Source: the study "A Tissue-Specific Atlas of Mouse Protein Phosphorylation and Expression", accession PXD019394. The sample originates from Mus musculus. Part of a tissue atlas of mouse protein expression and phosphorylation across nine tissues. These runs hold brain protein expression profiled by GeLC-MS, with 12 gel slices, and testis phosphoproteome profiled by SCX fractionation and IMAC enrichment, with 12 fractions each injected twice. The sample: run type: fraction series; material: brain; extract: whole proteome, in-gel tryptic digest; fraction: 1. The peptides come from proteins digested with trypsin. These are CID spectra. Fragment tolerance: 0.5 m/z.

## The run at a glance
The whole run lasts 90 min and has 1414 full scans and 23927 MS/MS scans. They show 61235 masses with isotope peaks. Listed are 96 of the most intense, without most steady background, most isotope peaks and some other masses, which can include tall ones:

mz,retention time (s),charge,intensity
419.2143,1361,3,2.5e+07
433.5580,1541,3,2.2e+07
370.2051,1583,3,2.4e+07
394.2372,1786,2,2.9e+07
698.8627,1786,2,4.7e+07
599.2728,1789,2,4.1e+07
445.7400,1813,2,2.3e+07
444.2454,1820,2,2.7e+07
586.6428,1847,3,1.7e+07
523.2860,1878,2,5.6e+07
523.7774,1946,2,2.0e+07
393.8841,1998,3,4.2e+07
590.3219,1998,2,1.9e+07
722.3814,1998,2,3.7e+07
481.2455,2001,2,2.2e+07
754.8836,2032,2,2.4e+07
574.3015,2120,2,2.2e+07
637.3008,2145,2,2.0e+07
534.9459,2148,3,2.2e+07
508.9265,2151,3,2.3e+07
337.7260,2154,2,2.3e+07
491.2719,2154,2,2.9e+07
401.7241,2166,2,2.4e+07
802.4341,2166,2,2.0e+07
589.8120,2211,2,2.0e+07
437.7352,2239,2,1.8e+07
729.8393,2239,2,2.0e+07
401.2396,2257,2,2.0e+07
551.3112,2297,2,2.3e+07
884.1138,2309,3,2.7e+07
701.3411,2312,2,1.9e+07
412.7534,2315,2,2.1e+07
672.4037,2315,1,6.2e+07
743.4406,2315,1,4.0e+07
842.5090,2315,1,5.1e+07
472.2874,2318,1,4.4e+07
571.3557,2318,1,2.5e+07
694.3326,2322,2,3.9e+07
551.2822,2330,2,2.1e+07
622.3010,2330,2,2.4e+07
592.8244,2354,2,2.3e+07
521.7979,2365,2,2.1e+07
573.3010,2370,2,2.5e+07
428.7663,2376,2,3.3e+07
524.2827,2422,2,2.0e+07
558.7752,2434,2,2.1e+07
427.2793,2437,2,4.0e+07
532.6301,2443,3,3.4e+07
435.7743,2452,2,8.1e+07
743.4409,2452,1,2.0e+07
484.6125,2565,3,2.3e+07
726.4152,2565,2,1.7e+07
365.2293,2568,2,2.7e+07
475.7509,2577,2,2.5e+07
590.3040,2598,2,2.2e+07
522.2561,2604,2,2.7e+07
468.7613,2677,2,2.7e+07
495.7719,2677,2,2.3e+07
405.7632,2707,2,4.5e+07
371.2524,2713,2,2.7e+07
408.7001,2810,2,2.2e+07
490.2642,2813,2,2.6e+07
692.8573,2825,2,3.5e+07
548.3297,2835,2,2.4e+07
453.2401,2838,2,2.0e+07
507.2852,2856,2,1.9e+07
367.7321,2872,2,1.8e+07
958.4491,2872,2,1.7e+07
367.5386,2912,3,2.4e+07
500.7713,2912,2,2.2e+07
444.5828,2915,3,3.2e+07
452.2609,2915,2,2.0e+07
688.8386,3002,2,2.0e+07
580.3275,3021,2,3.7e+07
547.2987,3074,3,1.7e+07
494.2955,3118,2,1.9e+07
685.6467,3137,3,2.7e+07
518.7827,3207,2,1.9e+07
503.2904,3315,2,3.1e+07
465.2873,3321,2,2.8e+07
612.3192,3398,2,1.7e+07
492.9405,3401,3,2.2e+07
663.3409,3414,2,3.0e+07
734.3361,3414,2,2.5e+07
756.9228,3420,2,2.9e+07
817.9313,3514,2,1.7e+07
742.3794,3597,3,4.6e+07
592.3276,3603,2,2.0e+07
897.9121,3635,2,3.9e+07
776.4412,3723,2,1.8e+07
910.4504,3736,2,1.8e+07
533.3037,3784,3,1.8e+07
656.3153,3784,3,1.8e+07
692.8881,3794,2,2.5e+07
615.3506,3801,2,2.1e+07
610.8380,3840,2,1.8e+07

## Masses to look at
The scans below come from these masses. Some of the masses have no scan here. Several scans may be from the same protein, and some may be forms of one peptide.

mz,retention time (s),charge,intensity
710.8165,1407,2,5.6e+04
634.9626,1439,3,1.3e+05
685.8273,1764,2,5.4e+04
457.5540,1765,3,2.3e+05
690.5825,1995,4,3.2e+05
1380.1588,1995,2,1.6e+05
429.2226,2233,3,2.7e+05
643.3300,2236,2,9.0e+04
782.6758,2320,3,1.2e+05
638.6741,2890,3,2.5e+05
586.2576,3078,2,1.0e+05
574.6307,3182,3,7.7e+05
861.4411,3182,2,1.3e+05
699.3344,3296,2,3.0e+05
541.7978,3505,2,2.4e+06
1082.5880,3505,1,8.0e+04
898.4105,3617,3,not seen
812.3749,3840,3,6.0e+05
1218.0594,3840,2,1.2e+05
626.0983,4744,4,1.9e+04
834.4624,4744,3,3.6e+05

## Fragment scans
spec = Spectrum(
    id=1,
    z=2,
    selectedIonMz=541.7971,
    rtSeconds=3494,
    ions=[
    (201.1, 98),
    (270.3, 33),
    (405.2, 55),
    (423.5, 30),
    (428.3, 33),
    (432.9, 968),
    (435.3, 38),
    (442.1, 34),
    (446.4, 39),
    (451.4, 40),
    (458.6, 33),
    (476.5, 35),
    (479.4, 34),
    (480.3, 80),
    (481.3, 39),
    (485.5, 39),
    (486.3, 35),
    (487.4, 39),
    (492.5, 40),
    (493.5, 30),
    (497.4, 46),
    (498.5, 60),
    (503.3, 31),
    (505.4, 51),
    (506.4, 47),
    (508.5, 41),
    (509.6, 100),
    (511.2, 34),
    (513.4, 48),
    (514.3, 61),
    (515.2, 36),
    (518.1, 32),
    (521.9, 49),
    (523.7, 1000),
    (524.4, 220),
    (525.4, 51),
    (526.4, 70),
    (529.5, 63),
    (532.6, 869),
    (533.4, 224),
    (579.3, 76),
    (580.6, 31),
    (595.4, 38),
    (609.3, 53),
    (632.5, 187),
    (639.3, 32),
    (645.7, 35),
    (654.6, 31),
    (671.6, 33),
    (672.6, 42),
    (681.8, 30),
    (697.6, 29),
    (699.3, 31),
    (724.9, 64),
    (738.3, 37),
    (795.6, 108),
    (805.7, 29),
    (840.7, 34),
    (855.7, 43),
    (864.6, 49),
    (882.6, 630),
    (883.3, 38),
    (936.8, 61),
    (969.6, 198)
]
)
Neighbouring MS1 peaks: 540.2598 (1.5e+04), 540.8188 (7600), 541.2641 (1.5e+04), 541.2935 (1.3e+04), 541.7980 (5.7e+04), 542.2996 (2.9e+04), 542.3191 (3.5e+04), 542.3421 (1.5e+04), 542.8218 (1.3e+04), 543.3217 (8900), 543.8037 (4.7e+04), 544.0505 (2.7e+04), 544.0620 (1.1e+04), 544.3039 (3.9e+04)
What it could be:
1) ISSYVSWIK (0.99)
From: E3 ubiquitin-protein ligase UBR4 (Ubr4, A2AN08)
Peak assignments:
446.4,y3
632.5,y5
795.6,y6
882.6,y7
969.6,y8
201.1,b2
451.4,b4
428.3,y3-H2O
864.6,y7-H2O
432.9,y7-H2O++
270.3,b3-H2O
532.6,precursor-H2O++

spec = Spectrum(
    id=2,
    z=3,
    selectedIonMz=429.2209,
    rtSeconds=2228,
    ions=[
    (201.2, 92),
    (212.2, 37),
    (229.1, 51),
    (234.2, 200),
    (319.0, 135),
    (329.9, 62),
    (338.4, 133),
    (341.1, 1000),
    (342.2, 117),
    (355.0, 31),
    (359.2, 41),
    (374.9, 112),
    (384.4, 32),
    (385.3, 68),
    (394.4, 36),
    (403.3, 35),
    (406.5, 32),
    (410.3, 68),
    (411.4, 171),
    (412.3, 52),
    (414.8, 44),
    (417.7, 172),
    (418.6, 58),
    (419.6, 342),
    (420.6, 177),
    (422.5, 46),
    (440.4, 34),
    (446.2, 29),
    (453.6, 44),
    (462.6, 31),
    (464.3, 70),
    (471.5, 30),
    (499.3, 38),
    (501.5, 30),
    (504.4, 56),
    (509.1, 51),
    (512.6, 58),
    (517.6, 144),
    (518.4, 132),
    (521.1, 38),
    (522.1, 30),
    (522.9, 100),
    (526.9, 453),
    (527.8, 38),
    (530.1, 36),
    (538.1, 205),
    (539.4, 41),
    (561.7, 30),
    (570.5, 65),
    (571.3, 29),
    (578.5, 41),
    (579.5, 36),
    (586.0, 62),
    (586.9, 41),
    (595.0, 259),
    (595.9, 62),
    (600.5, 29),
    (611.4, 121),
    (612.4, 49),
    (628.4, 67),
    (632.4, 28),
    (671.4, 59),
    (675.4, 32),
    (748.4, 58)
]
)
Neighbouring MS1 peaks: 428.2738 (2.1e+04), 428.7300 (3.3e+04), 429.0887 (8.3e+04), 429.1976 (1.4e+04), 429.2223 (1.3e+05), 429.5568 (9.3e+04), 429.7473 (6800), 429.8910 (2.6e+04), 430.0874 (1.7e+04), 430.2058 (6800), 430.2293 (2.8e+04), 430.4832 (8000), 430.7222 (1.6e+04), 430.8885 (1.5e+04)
What it could be:
1) PNNLVHFTESK (0.99)
From: E3 ubiquitin-protein ligase UBR4 (Ubr4, A2AN08)
Peak assignments:
234.2,y2
464.3,y4
611.4,y5
748.4,y6
374.9,y6++
595.0,y10++
212.2,b2
675.4,b6
338.4,b6++
526.9,b9++
538.1,y9++ or b5
612.4,y5 isotope

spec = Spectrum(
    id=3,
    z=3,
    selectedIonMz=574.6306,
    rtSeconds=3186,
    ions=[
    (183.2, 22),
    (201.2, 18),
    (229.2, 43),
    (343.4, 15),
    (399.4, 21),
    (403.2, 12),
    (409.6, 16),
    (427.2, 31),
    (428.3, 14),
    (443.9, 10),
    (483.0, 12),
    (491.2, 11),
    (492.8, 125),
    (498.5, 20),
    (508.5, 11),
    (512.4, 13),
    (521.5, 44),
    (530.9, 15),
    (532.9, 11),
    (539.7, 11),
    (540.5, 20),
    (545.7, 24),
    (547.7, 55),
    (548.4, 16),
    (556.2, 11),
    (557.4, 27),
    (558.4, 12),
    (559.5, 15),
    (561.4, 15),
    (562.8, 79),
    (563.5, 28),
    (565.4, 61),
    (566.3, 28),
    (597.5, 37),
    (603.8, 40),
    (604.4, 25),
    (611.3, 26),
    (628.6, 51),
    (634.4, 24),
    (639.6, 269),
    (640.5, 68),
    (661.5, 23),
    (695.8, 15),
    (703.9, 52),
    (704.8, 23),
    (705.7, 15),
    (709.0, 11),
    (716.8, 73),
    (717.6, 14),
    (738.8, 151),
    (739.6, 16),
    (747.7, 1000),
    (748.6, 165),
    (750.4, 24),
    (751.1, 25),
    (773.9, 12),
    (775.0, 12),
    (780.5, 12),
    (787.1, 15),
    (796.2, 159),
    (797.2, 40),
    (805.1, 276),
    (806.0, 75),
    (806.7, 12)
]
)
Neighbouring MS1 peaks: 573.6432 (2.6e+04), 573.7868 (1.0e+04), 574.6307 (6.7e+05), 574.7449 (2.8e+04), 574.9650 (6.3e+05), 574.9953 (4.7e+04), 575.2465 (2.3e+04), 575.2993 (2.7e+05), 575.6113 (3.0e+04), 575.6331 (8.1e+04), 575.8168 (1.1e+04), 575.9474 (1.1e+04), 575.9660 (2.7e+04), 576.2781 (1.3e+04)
What it could be:
1) LDSEAC[Carbamidomethyl]EVLFSKPVK (0.99)
From: E3 ubiquitin-protein ligase UBR4 (Ubr4, A2AN08)
Peak assignments:
603.8,y10++
639.6,y11++
703.9,y12++
747.7,y13++
492.8,y13-H2O+++
796.2,y14-H2O++
427.2,b4-H2O
805.1,y14++ or b7

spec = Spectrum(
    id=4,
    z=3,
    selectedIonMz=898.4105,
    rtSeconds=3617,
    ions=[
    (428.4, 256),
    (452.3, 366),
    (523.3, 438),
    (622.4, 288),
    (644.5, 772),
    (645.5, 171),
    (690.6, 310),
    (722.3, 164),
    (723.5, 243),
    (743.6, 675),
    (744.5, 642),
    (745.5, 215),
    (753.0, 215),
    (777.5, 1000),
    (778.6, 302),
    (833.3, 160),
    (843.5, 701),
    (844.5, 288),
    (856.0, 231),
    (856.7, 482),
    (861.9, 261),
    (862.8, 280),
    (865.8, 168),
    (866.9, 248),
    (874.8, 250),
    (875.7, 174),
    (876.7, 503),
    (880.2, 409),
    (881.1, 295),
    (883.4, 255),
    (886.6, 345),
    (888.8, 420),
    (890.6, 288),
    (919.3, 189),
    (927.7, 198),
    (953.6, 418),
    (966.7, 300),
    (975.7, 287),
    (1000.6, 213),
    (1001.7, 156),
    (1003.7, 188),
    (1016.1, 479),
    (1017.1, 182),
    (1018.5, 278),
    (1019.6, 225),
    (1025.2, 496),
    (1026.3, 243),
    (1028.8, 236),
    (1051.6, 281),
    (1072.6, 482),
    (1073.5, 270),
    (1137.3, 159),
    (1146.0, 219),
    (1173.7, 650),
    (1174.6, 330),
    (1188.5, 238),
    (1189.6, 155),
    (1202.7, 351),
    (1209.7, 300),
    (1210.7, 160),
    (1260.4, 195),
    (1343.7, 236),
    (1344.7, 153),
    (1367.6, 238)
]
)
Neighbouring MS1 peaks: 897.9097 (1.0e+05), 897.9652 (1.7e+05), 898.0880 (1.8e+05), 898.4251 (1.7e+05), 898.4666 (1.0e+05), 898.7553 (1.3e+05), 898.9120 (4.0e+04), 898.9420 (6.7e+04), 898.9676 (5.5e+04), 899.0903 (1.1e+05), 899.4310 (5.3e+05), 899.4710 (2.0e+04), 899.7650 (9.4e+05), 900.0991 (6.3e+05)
What it could be:
1) EKEGESSGSQEDQLC[Carbamidomethyl]TALVNQLNR via the M+1 peak (0.45)
2) EKEGESSGSQEDQ[Deamidated]LC[Carbamidomethyl]TALVNQLNR (0.35)
3) EKEGESSGSQ[Deamidated]EDQLC[Carbamidomethyl]TALVNQLNR (0.10)
From: E3 ubiquitin-protein ligase UBR4 (Ubr4, A2AN08)
Peak assignments under the best match:
644.5,y5
743.6,y6
856.7,y7
927.7,y8
1028.8,y9
1188.5,y10
753.0,b14++
833.3,b15++
883.4,b16++
919.3,b17++
975.7,b18++
1025.2,b19++
1146.0,b21++
1202.7,b22++
966.7,b18-H2O++
1016.1,b19-H2O++
1137.3,b21-H2O++
645.5,y5 isotope
1189.6,y10 isotope

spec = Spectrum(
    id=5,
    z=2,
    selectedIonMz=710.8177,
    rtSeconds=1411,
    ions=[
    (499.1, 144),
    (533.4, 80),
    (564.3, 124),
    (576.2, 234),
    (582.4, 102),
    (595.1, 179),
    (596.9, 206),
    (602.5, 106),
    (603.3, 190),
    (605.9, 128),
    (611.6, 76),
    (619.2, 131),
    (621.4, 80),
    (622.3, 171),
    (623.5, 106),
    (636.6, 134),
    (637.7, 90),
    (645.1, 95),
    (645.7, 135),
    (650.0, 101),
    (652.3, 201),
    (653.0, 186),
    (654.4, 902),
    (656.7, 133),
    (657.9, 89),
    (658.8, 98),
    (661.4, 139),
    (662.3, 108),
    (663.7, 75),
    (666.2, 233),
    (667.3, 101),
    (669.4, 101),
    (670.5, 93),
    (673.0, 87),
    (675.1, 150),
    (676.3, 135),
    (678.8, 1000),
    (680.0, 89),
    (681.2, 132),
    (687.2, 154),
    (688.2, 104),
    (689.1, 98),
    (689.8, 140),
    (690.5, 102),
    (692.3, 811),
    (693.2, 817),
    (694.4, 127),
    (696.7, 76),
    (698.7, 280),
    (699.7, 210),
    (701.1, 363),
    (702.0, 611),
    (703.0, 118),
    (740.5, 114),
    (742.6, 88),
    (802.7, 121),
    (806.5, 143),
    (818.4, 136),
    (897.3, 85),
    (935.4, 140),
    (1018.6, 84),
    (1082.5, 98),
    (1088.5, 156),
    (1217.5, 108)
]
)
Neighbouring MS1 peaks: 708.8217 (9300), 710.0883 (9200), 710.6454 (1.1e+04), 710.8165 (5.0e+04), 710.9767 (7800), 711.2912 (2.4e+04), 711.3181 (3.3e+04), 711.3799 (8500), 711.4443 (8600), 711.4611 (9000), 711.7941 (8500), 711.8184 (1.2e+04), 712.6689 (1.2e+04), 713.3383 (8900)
What it could be:
1) LPQM[Oxidation]ETEGADEGK (0.99)
From: E3 ubiquitin-protein ligase UBR4 (Ubr4, A2AN08)
Peak assignments:
576.2,y6
806.5,y8
935.4,y9
1082.5,y10
605.9,y11++
654.4,y12++
1088.5,b10
1217.5,b11
702.0,precursor-H2O++

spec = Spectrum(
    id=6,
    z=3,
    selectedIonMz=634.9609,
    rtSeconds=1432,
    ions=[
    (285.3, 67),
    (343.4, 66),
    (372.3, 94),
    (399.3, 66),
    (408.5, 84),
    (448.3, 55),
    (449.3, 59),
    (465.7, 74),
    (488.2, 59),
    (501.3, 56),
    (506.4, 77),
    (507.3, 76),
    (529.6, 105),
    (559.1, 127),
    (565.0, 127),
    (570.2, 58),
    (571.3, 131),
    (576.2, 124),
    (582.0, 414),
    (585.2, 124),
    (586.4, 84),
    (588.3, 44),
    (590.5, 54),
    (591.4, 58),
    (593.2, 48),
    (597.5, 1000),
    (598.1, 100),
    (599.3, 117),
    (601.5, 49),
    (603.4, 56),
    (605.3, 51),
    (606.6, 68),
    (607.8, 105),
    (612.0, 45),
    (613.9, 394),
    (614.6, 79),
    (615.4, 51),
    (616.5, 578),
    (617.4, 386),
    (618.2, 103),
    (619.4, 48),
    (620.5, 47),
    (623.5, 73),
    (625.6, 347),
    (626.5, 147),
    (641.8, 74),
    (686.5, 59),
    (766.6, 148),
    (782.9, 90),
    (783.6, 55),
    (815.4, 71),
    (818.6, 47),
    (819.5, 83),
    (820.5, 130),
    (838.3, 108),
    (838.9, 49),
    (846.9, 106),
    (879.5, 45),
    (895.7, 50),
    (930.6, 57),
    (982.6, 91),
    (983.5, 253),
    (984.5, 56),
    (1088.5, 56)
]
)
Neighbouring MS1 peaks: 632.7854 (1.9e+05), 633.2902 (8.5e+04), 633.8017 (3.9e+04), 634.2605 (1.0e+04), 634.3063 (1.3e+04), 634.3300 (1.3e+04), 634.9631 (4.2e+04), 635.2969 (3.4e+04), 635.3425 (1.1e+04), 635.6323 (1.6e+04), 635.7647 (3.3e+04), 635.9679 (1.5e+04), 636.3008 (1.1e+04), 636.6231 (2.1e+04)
Relative to scan 5, this peptide measures about 482.24 Da heavier. Recurring here: scan 5's b10. Shifted by that mass, divided by the ion's charge: scan 5's y11++ to 846.9 (y15++ here), y12++ to 895.7 (y16++ here).
What it could be:
1) LPQM[Oxidation]ETEGADEGKEPQK (0.99)
From: E3 ubiquitin-protein ligase UBR4 (Ubr4, A2AN08)
Peak assignments:
372.3,y3
686.5,y6
815.4,y7
408.5,y7++
930.6,y8
465.7,y8++
529.6,y10++
782.9,y14++
846.9,y15++
565.0,y15+++
895.7,y16++
597.5,y16+++
1088.5,b10
766.6,b14++
983.5,y9-H2O
598.1,b5-NH3
984.5,y9-H2O isotope

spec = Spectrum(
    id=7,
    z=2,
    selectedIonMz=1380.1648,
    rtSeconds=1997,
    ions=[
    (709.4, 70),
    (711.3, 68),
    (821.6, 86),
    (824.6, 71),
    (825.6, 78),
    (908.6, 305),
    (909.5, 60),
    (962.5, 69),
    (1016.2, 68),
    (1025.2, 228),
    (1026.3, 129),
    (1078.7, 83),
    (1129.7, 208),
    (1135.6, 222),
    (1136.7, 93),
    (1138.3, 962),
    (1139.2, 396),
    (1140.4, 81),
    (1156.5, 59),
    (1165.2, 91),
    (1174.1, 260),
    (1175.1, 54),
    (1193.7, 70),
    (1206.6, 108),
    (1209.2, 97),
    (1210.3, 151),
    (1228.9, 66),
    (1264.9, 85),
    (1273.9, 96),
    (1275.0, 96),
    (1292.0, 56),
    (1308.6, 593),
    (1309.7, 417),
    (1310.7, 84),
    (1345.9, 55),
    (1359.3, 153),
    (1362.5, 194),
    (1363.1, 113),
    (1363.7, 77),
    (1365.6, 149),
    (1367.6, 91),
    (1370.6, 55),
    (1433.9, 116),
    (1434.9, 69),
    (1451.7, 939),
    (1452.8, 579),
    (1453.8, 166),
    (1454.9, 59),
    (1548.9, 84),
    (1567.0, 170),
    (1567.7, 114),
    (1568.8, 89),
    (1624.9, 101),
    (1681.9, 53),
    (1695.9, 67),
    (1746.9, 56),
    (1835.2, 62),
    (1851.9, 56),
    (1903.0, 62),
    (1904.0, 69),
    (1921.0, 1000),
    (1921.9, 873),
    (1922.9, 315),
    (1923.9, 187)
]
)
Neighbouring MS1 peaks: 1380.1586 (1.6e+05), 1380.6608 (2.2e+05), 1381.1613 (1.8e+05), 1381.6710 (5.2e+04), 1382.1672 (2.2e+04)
What it could be:
1) VNEAAPEKPQEDSGTAGGISSTSASVNR (0.90)
From: E3 ubiquitin-protein ligase UBR4 (Ubr4, A2AN08)
Peak assignments:
908.6,y9
1078.7,y11
1135.6,y12
1206.6,y13
1451.7,y16
1567.0,y17
1695.9,y18
1921.0,y20
1025.2,y21++
1138.3,y23++
1209.2,y25++
1273.9,y26++
711.3,b7
1193.7,b11
1308.6,b12
1624.9,b16
1681.9,b17
1851.9,b19
1433.9,y16-H2O
1548.9,y17-H2O
1903.0,y20-H2O
1016.2,y21-H2O++
1264.9,y26-H2O++
1367.6,a13
821.6,y8 or b8-H2O
909.5,y9 isotope
1136.7,y12 isotope
1309.7,b12 isotope
1434.9,y16-H2O isotope
1452.8,y16 isotope
1921.9,y20 isotope

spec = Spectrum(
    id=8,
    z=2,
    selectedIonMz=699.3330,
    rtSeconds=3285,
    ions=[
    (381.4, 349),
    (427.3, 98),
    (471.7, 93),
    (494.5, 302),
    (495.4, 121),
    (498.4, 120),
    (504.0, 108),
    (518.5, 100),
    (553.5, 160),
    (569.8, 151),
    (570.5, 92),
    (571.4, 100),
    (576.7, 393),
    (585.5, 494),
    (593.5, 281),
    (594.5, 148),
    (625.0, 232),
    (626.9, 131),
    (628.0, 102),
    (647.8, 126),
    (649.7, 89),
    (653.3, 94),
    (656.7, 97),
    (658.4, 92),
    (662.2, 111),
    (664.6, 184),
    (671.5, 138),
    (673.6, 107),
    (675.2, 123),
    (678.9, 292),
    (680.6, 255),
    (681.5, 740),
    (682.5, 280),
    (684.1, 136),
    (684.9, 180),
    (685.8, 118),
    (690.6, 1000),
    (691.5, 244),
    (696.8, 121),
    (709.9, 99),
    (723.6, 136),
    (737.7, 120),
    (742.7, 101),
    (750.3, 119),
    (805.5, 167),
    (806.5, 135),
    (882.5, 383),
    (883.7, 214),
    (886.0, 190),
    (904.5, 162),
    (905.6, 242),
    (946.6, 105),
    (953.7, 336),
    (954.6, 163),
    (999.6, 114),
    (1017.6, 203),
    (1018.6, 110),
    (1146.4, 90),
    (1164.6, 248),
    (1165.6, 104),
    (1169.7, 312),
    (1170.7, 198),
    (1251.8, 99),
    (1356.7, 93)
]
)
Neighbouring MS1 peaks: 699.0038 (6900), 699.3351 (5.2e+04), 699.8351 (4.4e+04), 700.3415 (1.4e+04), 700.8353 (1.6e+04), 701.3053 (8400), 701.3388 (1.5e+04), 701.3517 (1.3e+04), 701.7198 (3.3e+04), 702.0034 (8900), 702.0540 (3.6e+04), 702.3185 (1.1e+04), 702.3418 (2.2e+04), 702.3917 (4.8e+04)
What it could be:
1) LDSEAC[Carbamidomethyl]EVLFSK (0.99)
From: E3 ubiquitin-protein ligase UBR4 (Ubr4, A2AN08)
Peak assignments:
381.4,y3
494.5,y4
593.5,y5
882.5,y7
953.7,y8
1169.7,y10
585.5,y10++
805.5,b7
904.5,b8
1017.6,b9
1164.6,b10
1251.8,b11
427.3,b4-H2O
498.4,b5-H2O
658.4,b6-H2O
999.6,b9-H2O
690.6,precursor-H2O++
495.4,y4 isotope
883.7,y7 isotope
954.6,y8 isotope
1018.6,b9 isotope
1165.6,b10 isotope
1170.7,y10 isotope

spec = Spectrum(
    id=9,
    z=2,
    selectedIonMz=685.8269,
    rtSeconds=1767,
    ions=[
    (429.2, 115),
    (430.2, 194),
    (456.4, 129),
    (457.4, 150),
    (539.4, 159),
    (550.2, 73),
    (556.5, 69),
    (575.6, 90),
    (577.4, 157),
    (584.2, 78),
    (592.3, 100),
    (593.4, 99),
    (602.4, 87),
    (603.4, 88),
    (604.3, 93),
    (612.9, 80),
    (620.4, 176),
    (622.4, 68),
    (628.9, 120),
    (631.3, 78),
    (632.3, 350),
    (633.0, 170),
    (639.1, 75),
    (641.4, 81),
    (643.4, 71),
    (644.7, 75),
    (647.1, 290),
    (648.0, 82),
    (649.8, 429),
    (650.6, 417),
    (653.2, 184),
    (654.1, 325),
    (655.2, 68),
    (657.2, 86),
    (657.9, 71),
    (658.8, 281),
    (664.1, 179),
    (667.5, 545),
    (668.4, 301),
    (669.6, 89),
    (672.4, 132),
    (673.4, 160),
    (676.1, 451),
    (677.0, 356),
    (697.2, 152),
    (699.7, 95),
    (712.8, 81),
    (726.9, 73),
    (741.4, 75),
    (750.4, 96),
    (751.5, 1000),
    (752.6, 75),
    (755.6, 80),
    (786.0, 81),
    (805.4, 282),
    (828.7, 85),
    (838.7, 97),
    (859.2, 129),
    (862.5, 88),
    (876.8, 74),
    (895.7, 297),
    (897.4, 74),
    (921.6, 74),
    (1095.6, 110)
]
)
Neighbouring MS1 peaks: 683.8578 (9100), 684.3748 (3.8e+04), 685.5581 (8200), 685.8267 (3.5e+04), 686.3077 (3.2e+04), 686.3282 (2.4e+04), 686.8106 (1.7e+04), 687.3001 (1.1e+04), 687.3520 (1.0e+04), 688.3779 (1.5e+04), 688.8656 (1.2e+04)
What it could be:
1) M[Oxidation]QSSGIPDGGHIR (0.90)
From: E3 ubiquitin-protein ligase UBR4 (Ubr4, A2AN08)
Peak assignments:
539.4,y5
654.1,y6
751.5,y7
921.6,y9
1095.6,y11
620.4,b6
602.4,b6-H2O
603.4,b6-NH3 or y12-H2O++
655.2,y6 isotope
752.6,y7 isotope

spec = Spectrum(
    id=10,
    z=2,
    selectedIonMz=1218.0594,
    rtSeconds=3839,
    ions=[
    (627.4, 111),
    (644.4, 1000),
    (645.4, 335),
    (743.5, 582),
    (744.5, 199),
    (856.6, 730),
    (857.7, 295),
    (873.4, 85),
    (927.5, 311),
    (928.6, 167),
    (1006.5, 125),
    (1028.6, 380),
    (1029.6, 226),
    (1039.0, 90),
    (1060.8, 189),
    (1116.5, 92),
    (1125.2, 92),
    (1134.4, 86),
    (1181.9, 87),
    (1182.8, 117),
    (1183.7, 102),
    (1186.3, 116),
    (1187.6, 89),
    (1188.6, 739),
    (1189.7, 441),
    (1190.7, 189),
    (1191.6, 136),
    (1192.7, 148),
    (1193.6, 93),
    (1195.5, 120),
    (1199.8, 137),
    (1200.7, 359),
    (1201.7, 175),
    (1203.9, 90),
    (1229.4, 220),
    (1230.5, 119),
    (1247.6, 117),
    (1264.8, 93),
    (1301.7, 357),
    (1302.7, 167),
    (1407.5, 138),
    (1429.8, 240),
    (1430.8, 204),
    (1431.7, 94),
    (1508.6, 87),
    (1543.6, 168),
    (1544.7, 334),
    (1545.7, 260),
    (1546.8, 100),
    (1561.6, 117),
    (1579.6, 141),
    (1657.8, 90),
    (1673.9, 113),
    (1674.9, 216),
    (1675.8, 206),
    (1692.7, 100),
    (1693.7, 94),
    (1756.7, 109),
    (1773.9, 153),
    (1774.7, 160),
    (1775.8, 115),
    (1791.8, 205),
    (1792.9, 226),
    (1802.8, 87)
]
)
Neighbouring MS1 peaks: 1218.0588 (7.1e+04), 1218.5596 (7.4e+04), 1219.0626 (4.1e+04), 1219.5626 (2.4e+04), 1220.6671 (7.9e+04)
What it could be:
1) EGESSGSQEDQLC[Carbamidomethyl]TALVNQLNR (0.99)
From: E3 ubiquitin-protein ligase UBR4 (Ubr4, A2AN08)
Peak assignments:
644.4,y5
743.5,y6
856.6,y7
927.5,y8
1028.6,y9
1188.6,y10
1301.7,y11
1429.8,y12
1544.7,y13
1673.9,y14
1060.8,y19++
1125.2,y20++
1006.5,b10
1134.4,b11
1247.6,b12
1407.5,b13
1508.6,b14
1579.6,b15
1692.7,b16
1791.8,b17
873.4,b9-H2O
1116.5,b11-H2O
1229.4,b12-H2O
1561.6,b15-H2O
645.4,y5 isotope
744.5,y6 isotope
857.7,y7 isotope
928.6,y8 isotope
1029.6,y9 isotope
1189.7,y10 isotope
1302.7,y11 isotope
1430.8,y12 isotope
1545.7,y13 isotope
1693.7,b16 isotope
1792.9,b17 isotope

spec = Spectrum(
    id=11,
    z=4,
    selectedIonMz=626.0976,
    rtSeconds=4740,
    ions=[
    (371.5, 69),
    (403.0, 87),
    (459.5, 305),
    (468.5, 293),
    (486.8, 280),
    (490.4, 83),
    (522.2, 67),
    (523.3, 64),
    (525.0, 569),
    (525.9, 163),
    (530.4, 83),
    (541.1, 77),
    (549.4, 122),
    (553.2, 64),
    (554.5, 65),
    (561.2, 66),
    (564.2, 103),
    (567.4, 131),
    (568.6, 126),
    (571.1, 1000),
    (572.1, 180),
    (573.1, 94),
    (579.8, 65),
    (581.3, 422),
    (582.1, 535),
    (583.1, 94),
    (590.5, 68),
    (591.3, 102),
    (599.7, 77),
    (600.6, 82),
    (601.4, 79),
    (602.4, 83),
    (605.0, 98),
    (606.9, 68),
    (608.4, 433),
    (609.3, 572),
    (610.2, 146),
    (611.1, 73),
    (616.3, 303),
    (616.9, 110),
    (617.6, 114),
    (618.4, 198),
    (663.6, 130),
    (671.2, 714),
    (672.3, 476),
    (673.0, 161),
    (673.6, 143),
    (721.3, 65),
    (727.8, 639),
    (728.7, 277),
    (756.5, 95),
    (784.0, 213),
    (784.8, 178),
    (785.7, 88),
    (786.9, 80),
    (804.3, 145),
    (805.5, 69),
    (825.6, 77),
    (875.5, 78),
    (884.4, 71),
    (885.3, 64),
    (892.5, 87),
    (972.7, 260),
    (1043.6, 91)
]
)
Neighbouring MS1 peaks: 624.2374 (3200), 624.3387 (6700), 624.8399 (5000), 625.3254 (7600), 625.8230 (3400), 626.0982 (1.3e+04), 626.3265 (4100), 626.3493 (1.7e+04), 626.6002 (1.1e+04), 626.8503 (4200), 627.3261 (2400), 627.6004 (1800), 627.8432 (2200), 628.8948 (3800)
What it could be:
1) HAAQELATLLLSLPAPASVQQQSK (0.99)
From: E3 ubiquitin-protein ligase UBR4 (Ubr4, A2AN08)
Peak assignments:
490.4,y4
618.4,y5
804.3,y7
875.5,y8
972.7,y9
486.8,y9++
1043.6,y10
571.1,y11++
671.2,y13++
727.8,y14++
784.0,y15++
468.5,b9++
525.0,b10++
581.3,b11++
756.5,b15-H2O++
403.0,y7++ or b8-H2O++
805.5,y7 isotope

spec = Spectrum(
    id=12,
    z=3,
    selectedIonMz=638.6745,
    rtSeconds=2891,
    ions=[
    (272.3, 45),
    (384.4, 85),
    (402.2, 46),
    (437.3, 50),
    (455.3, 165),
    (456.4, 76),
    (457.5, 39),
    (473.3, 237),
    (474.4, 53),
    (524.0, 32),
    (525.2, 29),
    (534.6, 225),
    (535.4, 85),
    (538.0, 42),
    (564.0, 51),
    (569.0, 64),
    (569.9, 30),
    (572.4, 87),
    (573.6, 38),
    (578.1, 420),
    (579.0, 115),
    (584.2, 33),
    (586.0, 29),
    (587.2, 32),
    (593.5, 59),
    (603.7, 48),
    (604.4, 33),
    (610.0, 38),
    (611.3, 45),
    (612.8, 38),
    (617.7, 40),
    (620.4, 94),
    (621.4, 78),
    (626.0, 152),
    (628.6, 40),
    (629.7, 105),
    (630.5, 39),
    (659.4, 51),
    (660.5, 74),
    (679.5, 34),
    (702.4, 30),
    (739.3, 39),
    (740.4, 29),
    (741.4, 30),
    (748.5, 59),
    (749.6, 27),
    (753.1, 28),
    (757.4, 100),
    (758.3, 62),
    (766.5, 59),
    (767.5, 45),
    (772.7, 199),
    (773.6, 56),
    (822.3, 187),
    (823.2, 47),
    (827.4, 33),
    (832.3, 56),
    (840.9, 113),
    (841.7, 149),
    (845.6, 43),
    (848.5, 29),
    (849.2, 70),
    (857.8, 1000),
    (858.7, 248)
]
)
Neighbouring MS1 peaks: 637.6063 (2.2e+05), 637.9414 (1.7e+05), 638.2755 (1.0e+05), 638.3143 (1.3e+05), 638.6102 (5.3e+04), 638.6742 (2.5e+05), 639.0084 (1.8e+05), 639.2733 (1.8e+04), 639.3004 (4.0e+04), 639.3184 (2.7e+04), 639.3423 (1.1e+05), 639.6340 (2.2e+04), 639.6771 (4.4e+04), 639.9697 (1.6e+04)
What it could be:
1) SIAVTRPNN[Deamidated]LVHFTESK (0.55)
2) SIAVTRPN[Deamidated]NLVHFTESK (0.35)
From: E3 ubiquitin-protein ligase UBR4 (Ubr4, A2AN08)
Peak assignments under the best match:
748.5,y6
772.7,y13++
822.3,y14++
857.8,y15++
272.3,b3
534.6,b10++
840.9,b15++
749.6,y6 isotope

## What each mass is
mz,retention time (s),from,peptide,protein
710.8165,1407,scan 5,LPQM[Oxidation]ETEGADEGK,Ubr4
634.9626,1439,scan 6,LPQM[Oxidation]ETEGADEGKEPQK,Ubr4
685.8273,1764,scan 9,M[Oxidation]QSSGIPDGGHIR,Ubr4
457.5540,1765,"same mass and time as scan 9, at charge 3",M[Oxidation]QSSGIPDGGHIR,Ubr4
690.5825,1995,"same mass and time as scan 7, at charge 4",VNEAAPEKPQEDSGTAGGISSTSASVNR,Ubr4
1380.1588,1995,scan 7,VNEAAPEKPQEDSGTAGGISSTSASVNR,Ubr4
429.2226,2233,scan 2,PNNLVHFTESK,Ubr4
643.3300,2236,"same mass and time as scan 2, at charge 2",PNNLVHFTESK,Ubr4
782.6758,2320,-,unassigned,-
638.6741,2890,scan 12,SIAVTRPNN[Deamidated]LVHFTESK (site uncertain),Ubr4
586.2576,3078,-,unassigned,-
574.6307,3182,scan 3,LDSEAC[Carbamidomethyl]EVLFSKPVK,Ubr4
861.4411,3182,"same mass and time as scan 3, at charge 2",LDSEAC[Carbamidomethyl]EVLFSKPVK,Ubr4
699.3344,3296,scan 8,LDSEAC[Carbamidomethyl]EVLFSK,Ubr4
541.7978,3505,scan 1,ISSYVSWIK,Ubr4
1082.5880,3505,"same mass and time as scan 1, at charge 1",ISSYVSWIK,Ubr4
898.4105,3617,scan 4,EKEGESSGSQEDQLC[Carbamidomethyl]TALVNQLNR via the M+1 peak (modification uncertain),Ubr4
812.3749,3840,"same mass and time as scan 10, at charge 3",EGESSGSQEDQLC[Carbamidomethyl]TALVNQLNR,Ubr4
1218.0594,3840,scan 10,EGESSGSQEDQLC[Carbamidomethyl]TALVNQLNR,Ubr4
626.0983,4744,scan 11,HAAQELATLLLSLPAPASVQQQSK,Ubr4
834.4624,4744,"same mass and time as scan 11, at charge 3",HAAQELATLLLSLPAPASVQQQSK,Ubr4

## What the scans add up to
- Scans 1, 2, 3, 4, 5, 6, 7, 8, 9, 10, 11 and 12: 12 peptides of E3 ubiquitin-protein ligase UBR4 (Ubr4, A2AN08). These scans cover residues 948-962, 1047-1055, 2501-2524, 2577-2610, 2738-2750, 3375-3398 and 3764-3791 of its 5180 residues.